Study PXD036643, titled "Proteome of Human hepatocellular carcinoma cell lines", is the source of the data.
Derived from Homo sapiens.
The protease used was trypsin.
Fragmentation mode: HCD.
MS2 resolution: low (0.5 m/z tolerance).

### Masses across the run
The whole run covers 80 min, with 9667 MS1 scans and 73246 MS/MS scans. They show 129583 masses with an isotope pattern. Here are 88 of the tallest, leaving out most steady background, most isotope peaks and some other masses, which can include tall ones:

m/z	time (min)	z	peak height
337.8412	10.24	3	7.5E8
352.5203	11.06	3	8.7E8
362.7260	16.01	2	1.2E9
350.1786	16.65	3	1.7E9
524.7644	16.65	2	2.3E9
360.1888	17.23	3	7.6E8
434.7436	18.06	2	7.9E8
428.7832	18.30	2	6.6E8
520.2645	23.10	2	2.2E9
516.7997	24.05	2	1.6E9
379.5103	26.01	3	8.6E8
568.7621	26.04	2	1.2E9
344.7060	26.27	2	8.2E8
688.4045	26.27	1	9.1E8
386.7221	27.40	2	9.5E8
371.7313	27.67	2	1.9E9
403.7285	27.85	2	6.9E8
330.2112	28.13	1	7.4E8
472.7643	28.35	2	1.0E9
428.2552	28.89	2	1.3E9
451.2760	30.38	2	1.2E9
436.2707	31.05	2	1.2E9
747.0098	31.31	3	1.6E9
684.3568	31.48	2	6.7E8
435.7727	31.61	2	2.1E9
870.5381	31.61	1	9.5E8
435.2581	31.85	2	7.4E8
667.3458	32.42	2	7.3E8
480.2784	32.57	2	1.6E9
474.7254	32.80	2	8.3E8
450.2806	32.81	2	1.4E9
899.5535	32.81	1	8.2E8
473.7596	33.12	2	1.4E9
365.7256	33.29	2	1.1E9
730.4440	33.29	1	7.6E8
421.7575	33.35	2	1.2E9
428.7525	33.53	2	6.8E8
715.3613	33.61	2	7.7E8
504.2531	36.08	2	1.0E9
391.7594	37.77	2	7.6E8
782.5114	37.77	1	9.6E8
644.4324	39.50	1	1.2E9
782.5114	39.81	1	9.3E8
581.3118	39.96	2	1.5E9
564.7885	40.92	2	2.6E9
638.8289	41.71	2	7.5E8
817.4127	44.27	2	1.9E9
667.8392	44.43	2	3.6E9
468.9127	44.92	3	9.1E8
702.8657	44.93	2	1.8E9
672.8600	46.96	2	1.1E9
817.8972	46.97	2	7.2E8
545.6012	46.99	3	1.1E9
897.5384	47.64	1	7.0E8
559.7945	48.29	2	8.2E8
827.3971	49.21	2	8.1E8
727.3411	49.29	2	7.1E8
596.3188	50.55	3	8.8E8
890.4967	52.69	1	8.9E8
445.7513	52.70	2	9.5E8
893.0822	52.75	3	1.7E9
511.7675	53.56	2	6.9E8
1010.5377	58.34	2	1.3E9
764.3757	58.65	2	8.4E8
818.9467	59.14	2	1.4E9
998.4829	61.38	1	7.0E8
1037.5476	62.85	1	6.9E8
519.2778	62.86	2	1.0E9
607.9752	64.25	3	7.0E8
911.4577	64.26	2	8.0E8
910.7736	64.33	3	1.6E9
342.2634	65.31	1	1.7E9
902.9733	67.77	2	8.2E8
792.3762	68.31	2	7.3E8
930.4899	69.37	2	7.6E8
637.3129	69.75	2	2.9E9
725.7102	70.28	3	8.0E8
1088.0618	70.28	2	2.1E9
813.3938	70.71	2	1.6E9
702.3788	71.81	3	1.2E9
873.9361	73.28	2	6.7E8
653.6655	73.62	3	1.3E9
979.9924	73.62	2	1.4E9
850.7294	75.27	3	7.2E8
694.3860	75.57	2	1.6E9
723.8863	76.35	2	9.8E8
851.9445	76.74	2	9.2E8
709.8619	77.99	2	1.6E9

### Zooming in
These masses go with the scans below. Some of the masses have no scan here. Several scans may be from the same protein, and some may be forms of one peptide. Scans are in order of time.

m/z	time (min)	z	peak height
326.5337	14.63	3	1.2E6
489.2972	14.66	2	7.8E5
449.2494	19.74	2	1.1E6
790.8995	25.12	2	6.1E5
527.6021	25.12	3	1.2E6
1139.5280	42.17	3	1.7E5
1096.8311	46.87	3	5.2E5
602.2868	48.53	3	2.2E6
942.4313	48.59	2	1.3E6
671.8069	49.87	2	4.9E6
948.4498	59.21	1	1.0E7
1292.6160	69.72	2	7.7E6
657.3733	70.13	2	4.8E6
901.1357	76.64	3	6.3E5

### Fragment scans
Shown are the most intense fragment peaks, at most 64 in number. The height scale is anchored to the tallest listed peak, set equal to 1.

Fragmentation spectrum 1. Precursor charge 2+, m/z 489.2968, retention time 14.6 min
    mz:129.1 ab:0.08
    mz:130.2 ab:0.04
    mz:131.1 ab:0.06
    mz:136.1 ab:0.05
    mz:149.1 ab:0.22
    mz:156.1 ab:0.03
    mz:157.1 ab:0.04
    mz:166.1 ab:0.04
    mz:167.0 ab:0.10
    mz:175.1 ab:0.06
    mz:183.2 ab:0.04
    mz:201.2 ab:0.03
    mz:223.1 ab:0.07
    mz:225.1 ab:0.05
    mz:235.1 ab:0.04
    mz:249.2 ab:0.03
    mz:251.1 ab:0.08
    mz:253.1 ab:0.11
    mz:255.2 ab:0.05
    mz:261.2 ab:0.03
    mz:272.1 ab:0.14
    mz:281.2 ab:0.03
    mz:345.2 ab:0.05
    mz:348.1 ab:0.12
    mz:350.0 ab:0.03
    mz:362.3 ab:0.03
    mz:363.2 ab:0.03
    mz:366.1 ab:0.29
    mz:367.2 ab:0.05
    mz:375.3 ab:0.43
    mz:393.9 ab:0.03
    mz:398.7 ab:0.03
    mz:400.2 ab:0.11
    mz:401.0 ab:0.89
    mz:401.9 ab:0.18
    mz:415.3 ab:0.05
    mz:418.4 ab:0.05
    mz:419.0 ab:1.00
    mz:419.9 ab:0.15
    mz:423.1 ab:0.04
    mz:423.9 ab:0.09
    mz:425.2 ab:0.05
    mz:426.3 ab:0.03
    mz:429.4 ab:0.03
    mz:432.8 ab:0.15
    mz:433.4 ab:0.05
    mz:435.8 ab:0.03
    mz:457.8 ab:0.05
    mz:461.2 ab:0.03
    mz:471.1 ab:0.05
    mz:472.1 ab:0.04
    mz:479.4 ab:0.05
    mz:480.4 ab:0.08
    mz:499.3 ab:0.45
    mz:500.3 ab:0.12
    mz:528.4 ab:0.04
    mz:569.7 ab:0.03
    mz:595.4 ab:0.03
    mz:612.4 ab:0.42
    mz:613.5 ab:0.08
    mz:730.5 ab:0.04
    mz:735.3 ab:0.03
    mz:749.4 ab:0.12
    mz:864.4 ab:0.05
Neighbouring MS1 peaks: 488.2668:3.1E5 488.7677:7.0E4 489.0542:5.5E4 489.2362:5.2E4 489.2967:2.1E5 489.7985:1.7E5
Suggested sequence: IDHLVKPR
Reliability: 99%
Protein: Centrosomal protein of 192 kDa (CEP192, Q8TEP8)
Annotation:
y1	175.1
y2	272.1
y3	400.2
y4	499.3
y5	612.4
y6	749.4
y6²⁺	375.3
y7	864.4
y7²⁺	432.8
b3	366.1
b4	479.4
y1-H2O	157.1
y2-NH3	255.2
y5-NH3	595.4
y7-H2O²⁺	423.9
b3-H2O	348.1
b4-H2O	461.2
a2	201.2
p-H2O²⁺	480.4
b3+i	367.2
y4+i	500.3
y5+i	613.5

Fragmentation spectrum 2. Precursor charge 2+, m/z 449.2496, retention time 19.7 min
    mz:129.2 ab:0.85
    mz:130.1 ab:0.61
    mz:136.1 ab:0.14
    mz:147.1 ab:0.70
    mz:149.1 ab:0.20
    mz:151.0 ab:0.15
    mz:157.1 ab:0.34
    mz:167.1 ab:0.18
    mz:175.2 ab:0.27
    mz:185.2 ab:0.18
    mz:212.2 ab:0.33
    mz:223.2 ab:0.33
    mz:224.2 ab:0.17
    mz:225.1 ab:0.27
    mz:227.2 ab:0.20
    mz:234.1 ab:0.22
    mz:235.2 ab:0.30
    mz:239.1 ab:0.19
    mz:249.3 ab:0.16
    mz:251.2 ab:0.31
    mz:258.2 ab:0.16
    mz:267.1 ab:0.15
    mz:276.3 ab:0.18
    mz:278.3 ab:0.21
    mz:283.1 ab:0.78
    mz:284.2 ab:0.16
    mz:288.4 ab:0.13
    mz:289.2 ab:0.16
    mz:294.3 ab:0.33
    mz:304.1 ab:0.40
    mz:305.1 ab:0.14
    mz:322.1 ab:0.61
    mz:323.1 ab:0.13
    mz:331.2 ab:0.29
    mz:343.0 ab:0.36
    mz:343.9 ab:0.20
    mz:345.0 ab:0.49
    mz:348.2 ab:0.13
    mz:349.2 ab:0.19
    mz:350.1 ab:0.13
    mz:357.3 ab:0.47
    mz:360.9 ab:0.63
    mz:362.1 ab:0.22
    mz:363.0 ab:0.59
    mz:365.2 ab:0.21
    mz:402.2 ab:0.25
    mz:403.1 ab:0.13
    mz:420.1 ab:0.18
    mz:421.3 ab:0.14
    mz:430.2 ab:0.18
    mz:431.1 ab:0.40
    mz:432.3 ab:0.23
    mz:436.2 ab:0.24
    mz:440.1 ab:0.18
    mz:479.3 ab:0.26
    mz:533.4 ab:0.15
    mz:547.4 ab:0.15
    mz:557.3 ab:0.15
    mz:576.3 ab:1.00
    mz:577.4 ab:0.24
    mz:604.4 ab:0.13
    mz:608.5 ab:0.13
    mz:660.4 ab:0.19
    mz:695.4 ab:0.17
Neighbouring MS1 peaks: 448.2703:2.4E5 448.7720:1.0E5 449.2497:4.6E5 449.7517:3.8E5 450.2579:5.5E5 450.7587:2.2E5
Suggested sequence: ALHPNAFK
Reliability: 99%
Protein: DNA-dependent protein kinase catalytic subunit (PRKDC, P78527)
Annotation:
y1	147.1
y3	365.2
y4	479.3
y5	576.3
y6²⁺	357.3
b2	185.2
b3	322.1
b5	533.4
b6	604.4
y1-H2O	129.2
b2-H2O	167.1
b3-H2O	304.1
a2	157.1
y2 or a3	294.3
y5+i	577.4

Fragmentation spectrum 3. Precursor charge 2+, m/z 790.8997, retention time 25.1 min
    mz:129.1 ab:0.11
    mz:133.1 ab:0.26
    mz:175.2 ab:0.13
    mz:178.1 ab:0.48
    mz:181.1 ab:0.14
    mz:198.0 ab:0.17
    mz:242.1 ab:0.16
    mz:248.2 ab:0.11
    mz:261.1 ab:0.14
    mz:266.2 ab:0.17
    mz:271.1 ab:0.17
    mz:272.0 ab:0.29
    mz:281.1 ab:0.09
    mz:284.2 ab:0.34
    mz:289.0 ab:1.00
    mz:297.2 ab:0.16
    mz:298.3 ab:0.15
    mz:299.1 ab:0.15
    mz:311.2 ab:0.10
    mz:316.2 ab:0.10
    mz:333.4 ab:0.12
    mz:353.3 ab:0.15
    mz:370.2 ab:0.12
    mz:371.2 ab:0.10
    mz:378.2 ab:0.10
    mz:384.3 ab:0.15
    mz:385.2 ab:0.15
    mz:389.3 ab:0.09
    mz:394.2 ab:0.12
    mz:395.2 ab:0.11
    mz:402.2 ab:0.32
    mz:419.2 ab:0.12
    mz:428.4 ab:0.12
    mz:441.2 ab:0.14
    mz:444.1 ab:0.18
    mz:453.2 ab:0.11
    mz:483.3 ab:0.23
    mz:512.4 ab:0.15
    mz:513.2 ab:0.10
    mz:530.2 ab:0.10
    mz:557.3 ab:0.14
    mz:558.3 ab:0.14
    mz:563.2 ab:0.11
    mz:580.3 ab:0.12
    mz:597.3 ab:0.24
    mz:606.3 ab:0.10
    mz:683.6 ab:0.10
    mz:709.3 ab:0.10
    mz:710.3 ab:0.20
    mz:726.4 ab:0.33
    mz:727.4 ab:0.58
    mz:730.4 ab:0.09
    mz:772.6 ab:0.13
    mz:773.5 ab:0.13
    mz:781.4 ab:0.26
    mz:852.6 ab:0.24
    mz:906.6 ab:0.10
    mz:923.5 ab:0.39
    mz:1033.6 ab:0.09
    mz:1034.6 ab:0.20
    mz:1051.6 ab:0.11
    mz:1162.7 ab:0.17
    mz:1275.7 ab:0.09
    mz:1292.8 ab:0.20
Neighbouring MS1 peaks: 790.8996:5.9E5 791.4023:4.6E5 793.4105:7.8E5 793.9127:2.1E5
Suggested sequence: C(cam)QLQQAAALNAQHK
Reliability: 99%
Protein: Splicing factor ESS-2 homolog (ESS2, Q96DF8)
Annotation:
y2	284.2
y4	483.3
y5	597.3
y6	710.3
y7	781.4
y8	852.6
y9	923.5
y10	1051.6
y12	1292.8
b2	289.0
b3	402.2
b4	530.2
y1-H2O	129.1
y2-H2O	266.2
y3-H2O	394.2
y5-NH3	580.3
y10-NH3	1034.6
y12-NH3	1275.7
b2-H2O	271.1
b2-NH3	272.0
b3-NH3	385.2
a1	133.1
a2	261.1

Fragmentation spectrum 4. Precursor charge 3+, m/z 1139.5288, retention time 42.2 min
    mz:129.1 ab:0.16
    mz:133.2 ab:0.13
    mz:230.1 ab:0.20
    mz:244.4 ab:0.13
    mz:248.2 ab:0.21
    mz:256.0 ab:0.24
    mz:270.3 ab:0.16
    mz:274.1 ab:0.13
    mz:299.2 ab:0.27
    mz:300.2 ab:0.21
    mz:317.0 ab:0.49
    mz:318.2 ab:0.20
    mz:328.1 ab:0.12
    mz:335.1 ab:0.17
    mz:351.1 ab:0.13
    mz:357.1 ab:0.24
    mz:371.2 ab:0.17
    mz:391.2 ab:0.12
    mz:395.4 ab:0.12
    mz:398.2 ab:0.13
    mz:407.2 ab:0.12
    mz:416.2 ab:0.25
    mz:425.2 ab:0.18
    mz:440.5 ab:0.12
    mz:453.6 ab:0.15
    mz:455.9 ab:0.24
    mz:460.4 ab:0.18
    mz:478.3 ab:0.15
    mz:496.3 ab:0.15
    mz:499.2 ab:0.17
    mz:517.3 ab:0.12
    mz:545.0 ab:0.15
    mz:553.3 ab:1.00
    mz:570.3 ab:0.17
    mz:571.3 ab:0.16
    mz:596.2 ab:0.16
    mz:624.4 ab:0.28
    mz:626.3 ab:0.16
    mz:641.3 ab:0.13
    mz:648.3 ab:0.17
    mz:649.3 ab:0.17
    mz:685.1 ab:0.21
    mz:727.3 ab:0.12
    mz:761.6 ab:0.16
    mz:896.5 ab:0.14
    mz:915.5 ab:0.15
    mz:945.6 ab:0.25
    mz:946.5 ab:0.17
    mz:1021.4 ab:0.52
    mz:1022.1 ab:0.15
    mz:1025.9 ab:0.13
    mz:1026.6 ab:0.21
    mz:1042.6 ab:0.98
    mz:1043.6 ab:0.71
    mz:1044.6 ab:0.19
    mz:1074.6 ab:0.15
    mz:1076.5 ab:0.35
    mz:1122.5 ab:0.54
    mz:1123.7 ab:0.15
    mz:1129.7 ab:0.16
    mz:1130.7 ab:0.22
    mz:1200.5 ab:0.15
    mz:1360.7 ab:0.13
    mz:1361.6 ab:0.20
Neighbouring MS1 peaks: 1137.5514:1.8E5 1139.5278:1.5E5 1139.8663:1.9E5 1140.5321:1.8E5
Suggested sequence: C(cam)SSVTSVSLSSPSDASAASSSTC(cam)ASPPSLTSANKK
Reliability: 90%
Protein: Spermatogenesis-associated serine-rich protein 2 (SPATS2, Q86XZ4)
Annotation:
y4	460.4
y6	648.3
y7	761.6
y9	945.6
y10	1042.6
y11	1129.7
y12	1200.5
y13	1360.7
b2	248.2
b3	335.1
y3-H2O	371.2
b2-H2O	230.1
b3-H2O	317.0
b4-H2O	416.2
b5-H2O	517.3
a1	133.2
y9+i	946.5
y10+i	1043.6

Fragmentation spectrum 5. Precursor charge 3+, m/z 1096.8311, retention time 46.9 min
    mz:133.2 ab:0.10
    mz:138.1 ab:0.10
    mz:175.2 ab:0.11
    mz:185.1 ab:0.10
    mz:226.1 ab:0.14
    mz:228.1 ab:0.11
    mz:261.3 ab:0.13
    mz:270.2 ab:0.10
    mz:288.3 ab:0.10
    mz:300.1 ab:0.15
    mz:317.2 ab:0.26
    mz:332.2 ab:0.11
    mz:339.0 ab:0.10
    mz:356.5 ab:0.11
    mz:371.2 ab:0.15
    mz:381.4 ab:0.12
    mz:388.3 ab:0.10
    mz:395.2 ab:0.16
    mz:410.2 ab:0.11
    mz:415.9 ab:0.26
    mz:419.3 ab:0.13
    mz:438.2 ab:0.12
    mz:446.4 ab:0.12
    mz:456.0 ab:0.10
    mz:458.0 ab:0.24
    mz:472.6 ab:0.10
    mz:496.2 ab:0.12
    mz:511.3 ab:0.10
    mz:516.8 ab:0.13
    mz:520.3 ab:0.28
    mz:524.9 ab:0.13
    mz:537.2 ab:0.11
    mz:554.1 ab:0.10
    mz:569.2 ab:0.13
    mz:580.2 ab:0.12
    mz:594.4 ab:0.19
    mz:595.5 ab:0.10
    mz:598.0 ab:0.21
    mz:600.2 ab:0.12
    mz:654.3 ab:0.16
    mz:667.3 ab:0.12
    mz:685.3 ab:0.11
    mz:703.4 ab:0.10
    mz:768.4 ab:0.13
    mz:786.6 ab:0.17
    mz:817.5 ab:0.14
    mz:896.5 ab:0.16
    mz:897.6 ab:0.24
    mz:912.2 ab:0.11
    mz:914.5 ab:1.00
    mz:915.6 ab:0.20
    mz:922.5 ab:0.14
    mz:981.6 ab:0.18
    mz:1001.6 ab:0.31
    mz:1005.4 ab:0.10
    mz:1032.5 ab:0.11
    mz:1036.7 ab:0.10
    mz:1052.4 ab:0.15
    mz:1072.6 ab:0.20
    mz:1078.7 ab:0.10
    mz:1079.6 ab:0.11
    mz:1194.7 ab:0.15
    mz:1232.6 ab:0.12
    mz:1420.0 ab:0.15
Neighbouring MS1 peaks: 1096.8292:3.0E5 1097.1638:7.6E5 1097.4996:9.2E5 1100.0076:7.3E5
Compared with scan 4, this peptide measures about 128.09 Da lighter. Moved by the same mass: that scan's y4 to 332.2 (y3 here), y6 to 520.3 (y5 here), y9 to 817.5 (y8 here), y10 to 914.5 (y9 here), y11 to 1001.6 (y10 here).
Suggested sequence: C(cam)SSVTSVSLSSPSDASAASSSTC(cam)ASPPSLTSANK
Reliability: 90%
Protein: Spermatogenesis-associated serine-rich protein 2 (SPATS2, Q86XZ4)
Annotation:
y2	261.3
y3	332.2
y4	419.3
y5	520.3
y8	817.5
y9	914.5
y9²⁺	458.0
y10	1001.6
y11	1072.6
y12	1232.6
y21²⁺	1005.4
y9-H2O	896.5
y9-NH3	897.6
a1	133.2
b3-H2O or y6²⁺	317.2
y7-NH3 or b7-H2O	703.4
y9+i	915.6

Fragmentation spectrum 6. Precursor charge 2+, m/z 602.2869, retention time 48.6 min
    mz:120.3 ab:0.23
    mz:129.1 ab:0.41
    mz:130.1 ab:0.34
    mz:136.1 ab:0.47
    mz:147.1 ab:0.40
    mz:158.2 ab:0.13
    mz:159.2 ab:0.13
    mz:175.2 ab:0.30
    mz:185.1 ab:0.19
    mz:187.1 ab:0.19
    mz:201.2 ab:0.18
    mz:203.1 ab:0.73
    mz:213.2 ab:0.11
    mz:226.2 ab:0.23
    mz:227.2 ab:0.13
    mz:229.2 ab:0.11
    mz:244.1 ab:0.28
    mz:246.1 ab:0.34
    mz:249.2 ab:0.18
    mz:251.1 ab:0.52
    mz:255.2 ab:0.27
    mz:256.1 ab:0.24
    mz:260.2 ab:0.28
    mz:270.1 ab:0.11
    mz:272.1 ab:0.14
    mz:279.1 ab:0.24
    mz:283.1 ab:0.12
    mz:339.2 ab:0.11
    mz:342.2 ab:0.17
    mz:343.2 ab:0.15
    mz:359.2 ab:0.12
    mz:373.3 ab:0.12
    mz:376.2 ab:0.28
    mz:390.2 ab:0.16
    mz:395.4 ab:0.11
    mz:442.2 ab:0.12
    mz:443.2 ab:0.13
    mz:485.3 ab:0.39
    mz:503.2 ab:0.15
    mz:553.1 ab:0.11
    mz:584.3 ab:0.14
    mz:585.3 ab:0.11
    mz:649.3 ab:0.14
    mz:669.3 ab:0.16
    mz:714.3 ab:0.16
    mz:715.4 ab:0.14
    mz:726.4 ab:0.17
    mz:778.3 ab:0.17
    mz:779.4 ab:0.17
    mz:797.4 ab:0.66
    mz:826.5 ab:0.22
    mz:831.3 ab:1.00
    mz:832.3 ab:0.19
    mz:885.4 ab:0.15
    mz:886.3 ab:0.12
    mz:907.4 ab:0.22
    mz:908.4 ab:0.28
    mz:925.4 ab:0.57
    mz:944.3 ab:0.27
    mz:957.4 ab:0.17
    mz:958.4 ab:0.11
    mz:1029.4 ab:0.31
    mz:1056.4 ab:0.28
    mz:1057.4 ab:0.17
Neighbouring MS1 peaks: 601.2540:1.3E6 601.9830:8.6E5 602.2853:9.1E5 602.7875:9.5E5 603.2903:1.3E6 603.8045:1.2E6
Suggested sequence: FMQASEDLLK with a sodium ion in place of a proton (+21.982 Da); the site is not settled
Reliability: 90%
Protein: Nucleoside diphosphate kinase A (NME1, P15531) (or a close relative)
Annotation:
y1	147.1
y2	260.2
y3	373.3
y6	726.4
y7	797.4
y8	925.4
y9	1056.4
b2	279.1
b7	831.3
b8	944.3
y1-H2O	129.1
y8-H2O	907.4
y8-NH3	908.4
a2	251.1
b3-NH3 or y7-H2O²⁺	390.2
b7+i	832.3

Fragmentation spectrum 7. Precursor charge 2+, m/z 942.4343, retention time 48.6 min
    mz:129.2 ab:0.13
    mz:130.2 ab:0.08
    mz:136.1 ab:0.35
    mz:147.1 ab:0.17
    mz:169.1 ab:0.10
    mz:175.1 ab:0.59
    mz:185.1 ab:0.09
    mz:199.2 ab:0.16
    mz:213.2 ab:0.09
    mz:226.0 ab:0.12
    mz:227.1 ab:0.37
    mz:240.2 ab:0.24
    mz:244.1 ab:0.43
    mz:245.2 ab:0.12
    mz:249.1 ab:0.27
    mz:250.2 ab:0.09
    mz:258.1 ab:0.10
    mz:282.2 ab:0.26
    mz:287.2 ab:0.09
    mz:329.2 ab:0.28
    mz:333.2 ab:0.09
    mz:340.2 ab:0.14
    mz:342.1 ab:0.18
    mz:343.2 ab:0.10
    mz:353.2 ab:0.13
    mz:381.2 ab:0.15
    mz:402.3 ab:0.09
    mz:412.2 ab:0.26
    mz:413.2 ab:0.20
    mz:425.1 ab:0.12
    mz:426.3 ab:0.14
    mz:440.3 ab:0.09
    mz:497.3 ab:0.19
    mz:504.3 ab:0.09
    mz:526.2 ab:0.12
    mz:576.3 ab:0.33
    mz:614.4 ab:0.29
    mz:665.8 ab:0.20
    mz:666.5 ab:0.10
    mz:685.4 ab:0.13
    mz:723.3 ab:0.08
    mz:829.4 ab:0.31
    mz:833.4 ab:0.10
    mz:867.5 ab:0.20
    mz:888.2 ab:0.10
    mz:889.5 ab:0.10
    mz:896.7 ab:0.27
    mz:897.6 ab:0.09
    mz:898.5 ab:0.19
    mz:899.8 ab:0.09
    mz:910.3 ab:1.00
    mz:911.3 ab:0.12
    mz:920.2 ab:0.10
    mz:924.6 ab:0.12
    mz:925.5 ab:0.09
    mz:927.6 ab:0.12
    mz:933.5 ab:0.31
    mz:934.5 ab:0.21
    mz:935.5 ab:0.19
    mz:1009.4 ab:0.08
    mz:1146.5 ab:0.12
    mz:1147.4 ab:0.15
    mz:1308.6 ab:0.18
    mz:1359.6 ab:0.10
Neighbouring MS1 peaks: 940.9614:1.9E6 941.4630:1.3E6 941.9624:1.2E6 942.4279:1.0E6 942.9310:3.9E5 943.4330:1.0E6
Suggested sequence: PEIVDTC(cam)SLASPASVC(cam)R with a sodium ion in place of a proton (+21.982 Da) (unlocalised)
Reliability: 25%
Protein: Leukotriene A-4 hydrolase (LTA4H, P09960), if the peptide is right
Annotation:
y1	175.1
y12	1308.6
y13²⁺	723.3
y15²⁺	829.4
b2	227.1
b3	340.2
b5	576.3
b8	924.6
y4-NH3	504.3
a2	199.2
p-H2O²⁺	933.5
b8+i	925.5

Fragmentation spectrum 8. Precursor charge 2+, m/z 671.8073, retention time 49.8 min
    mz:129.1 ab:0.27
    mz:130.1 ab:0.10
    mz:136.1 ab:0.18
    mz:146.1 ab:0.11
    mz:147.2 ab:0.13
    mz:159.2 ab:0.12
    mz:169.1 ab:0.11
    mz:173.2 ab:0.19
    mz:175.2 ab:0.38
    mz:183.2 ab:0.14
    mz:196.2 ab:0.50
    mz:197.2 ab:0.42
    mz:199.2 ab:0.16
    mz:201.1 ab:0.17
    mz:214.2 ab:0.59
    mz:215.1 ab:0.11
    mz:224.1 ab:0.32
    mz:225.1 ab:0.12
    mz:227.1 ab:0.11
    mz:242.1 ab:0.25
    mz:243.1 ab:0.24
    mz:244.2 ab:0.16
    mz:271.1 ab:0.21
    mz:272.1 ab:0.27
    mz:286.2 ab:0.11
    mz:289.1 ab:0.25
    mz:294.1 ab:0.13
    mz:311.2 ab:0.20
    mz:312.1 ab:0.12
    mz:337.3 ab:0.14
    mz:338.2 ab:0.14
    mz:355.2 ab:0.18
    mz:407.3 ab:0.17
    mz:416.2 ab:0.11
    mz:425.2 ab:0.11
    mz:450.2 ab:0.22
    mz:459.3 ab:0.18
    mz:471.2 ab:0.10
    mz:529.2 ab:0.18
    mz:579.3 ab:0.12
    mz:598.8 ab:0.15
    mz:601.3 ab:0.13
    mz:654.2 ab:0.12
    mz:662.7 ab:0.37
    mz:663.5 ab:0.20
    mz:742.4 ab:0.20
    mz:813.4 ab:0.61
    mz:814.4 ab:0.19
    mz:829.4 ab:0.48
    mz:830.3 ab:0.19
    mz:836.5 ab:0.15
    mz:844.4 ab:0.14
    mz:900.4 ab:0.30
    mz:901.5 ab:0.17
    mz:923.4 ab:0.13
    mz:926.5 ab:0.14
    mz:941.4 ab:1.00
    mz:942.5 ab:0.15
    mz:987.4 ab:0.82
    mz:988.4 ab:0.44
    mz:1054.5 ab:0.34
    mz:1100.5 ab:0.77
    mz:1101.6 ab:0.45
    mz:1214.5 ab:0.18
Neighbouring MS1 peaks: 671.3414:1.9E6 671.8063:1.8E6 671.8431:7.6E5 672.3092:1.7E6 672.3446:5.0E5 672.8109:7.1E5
Suggested sequence: unknown

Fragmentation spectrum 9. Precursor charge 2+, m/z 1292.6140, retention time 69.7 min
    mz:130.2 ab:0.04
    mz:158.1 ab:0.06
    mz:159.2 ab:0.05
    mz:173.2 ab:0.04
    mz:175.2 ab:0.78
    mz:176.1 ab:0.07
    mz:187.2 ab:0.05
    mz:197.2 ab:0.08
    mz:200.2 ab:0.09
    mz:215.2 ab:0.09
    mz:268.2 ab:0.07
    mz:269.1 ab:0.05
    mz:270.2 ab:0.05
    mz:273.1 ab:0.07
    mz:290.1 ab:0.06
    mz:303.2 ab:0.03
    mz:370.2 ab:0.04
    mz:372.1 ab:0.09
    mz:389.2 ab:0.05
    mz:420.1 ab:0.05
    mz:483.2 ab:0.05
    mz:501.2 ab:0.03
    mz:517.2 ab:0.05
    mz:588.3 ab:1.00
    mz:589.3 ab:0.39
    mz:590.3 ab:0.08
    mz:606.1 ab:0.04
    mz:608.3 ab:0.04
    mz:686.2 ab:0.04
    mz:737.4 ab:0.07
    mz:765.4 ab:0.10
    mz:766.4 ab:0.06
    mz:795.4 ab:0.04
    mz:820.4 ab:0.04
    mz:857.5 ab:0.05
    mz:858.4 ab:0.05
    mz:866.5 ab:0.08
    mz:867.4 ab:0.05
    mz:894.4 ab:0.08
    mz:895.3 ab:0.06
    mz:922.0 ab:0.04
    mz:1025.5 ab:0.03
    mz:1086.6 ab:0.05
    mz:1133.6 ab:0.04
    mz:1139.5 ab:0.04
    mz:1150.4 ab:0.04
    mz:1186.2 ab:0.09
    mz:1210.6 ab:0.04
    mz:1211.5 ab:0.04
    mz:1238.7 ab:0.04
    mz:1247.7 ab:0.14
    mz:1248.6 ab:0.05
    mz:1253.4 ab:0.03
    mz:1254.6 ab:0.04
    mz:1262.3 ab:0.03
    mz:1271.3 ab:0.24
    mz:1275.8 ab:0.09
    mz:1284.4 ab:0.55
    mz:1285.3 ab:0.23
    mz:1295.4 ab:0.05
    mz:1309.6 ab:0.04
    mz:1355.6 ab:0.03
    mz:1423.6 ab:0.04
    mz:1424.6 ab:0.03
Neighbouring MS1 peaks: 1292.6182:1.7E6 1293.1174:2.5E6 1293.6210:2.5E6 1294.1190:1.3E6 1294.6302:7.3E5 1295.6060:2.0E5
Suggested sequence: ITAQSIEELC(cam)AVNLYGPDAQVDR + a sodium ion in place of a proton (+21.982 Da) (site open)
Reliability: 90%
Protein: DNA-dependent protein kinase catalytic subunit (PRKDC, P78527)
Annotation:
y1	175.2
y2	290.1
y3	389.2
y4	517.2
y5	588.3
y8	857.5
y10	1133.6
y11	1247.7
b2	215.2
b5	501.2
b7	765.4
b8	894.4
y1-NH3	158.1
y2-NH3	273.1
y3-NH3	372.1
y6-NH3	686.2
b2-H2O	197.2
b3-H2O	268.2
b5-H2O	483.2
b10-NH3	1150.4
a2	187.2
a7	737.4
a8	866.5
a10	1139.5
a11	1210.6
a12	1309.6
y5+i	589.3
y11+i	1248.6

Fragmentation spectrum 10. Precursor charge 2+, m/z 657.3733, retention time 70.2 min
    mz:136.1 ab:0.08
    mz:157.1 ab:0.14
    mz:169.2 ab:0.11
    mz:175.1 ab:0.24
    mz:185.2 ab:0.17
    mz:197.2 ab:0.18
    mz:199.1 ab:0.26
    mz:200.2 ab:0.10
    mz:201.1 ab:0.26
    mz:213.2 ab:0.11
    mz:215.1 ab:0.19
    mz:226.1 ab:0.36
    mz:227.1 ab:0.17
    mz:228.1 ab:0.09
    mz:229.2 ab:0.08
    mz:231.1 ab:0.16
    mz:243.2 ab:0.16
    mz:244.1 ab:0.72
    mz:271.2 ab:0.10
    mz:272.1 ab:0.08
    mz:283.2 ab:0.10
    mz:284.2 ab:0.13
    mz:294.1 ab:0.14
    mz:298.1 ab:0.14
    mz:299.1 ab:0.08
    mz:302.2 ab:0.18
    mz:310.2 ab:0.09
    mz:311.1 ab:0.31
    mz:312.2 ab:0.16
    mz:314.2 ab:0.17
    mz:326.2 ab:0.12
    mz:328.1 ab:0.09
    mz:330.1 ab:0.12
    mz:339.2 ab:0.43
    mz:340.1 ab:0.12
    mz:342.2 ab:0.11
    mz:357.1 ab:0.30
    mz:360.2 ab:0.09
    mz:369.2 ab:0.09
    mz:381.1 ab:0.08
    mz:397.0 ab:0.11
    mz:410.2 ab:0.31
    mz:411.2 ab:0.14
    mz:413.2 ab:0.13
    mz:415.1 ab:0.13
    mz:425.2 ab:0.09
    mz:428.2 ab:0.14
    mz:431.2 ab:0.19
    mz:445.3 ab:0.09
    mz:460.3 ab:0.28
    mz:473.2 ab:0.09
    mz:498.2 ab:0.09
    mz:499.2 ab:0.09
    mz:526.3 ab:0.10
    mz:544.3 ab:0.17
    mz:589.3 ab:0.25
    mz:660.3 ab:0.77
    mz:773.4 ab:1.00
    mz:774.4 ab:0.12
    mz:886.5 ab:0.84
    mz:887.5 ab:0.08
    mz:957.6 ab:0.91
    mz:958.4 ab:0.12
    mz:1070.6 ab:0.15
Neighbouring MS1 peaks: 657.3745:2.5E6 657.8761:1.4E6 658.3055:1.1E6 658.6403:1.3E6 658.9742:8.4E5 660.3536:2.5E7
Suggested sequence: ENIALLAETALR
Reliability: 99%
Protein: Phosphoinositide 3-kinase regulatory subunit 4 (PIK3R4, Q99570)
Annotation:
y1	175.1
y4	460.3
y5	589.3
y6	660.3
y7	773.4
y8	886.5
y9	957.6
y10	1070.6
b2	244.1
b3	357.1
b4	428.2
y1-H2O	157.1
y2-NH3	271.2
y3-NH3	342.2
b2-H2O	226.1
b3-H2O	339.2
b4-H2O	410.2
y7+i	774.4
y8+i	887.5
y9+i	958.4

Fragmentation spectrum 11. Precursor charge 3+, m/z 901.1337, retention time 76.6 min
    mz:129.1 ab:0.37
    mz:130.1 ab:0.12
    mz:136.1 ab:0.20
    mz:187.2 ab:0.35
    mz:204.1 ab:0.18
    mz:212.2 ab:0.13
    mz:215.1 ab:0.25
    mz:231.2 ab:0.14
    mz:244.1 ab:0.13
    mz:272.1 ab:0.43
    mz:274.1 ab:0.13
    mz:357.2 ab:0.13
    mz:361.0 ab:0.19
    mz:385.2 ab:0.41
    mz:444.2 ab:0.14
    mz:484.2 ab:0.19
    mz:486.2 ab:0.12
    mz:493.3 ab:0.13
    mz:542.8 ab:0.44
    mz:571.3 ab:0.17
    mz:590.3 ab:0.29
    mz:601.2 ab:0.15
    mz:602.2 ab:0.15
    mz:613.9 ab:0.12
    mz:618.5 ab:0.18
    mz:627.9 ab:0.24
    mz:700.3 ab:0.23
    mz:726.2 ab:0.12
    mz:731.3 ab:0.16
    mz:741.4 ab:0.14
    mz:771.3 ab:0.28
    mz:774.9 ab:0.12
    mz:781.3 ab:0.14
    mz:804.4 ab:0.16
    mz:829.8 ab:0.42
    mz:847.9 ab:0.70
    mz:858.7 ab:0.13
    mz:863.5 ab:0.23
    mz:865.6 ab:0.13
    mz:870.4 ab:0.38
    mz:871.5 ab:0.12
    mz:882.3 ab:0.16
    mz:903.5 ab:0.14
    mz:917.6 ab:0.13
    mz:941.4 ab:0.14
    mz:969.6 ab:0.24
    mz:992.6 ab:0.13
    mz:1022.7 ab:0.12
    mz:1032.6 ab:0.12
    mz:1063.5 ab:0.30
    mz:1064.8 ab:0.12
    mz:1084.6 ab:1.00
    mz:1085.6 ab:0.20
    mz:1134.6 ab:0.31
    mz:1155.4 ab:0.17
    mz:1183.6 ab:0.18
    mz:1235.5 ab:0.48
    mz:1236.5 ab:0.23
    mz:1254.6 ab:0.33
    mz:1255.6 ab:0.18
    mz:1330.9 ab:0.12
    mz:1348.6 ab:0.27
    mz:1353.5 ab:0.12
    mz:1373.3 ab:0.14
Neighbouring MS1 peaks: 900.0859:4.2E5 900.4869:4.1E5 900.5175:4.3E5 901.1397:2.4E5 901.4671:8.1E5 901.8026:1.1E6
Suggested sequence: DVGLVKEEVDVAVITAAEC(cam)LKEEGK
Reliability: 99%
Protein: Zinc finger FYVE domain-containing protein 16 (ZFYVE16, Q7Z3T8)
Annotation:
y2	204.1
y5	590.3
y7	863.5
y8	992.6
y9	1063.5
y10	1134.6
y11	1235.5
y11²⁺	618.5
y12	1348.6
y23³⁺	829.8
b2	215.1
b3	272.1
b4	385.2
b5	484.2
b7	741.4
b8	870.4
b9	969.6
b10	1084.6
b10²⁺	542.8
b11	1183.6
b12	1254.6
b12²⁺	627.9
y1-H2O	129.1
y4-H2O	444.2
a2	187.2
a3	244.1
a4	357.2
b8+i	871.5
b10+i	1085.6
y11+i	1236.5
b12+i	1255.6

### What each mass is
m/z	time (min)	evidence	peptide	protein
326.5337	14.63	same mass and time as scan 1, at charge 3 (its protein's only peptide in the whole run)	IDHLVKPR	CEP192 (rests on one peptide)
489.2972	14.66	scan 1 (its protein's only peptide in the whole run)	IDHLVKPR	CEP192 (rests on one peptide)
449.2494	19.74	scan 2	ALHPNAFK	PRKDC
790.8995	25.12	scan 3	C(cam)QLQQAAALNAQHK	ESS2
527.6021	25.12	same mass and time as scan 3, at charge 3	C(cam)QLQQAAALNAQHK	ESS2
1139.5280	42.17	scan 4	C(cam)SSVTSVSLSSPSDASAASSSTC(cam)ASPPSLTSANKK	SPATS2
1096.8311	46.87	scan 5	C(cam)SSVTSVSLSSPSDASAASSSTC(cam)ASPPSLTSANK	SPATS2
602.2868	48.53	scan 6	FMQASEDLLK and a sodium ion in place of a proton (+21.982 Da), position not fixed by the fragments	NME1 (or a close relative)
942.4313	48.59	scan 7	PEIVDTC(cam)SLASPASVC(cam)R and a sodium ion in place of a proton (+21.982 Da), position not fixed by the fragments (only a guess)	LTA4H, if the peptide is right
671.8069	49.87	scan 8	no label	-
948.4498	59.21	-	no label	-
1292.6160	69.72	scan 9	ITAQSIEELC(cam)AVNLYGPDAQVDR plus a sodium ion in place of a proton (+21.982 Da), site not determined	PRKDC
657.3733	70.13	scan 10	ENIALLAETALR	PIK3R4
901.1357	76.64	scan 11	DVGLVKEEVDVAVITAAEC(cam)LKEEGK	ZFYVE16

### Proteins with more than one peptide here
- Scans 2 and 9: 2 peptides of DNA-dependent protein kinase catalytic subunit (PRKDC, P78527). These scans cover residues 1067-1074 and 1423-1445 of its 4128 residues.
- Scans 4 and 5: 2 peptides of Spermatogenesis-associated serine-rich protein 2 (SPATS2, Q86XZ4). These scans cover residues 384-418 of its 545 residues.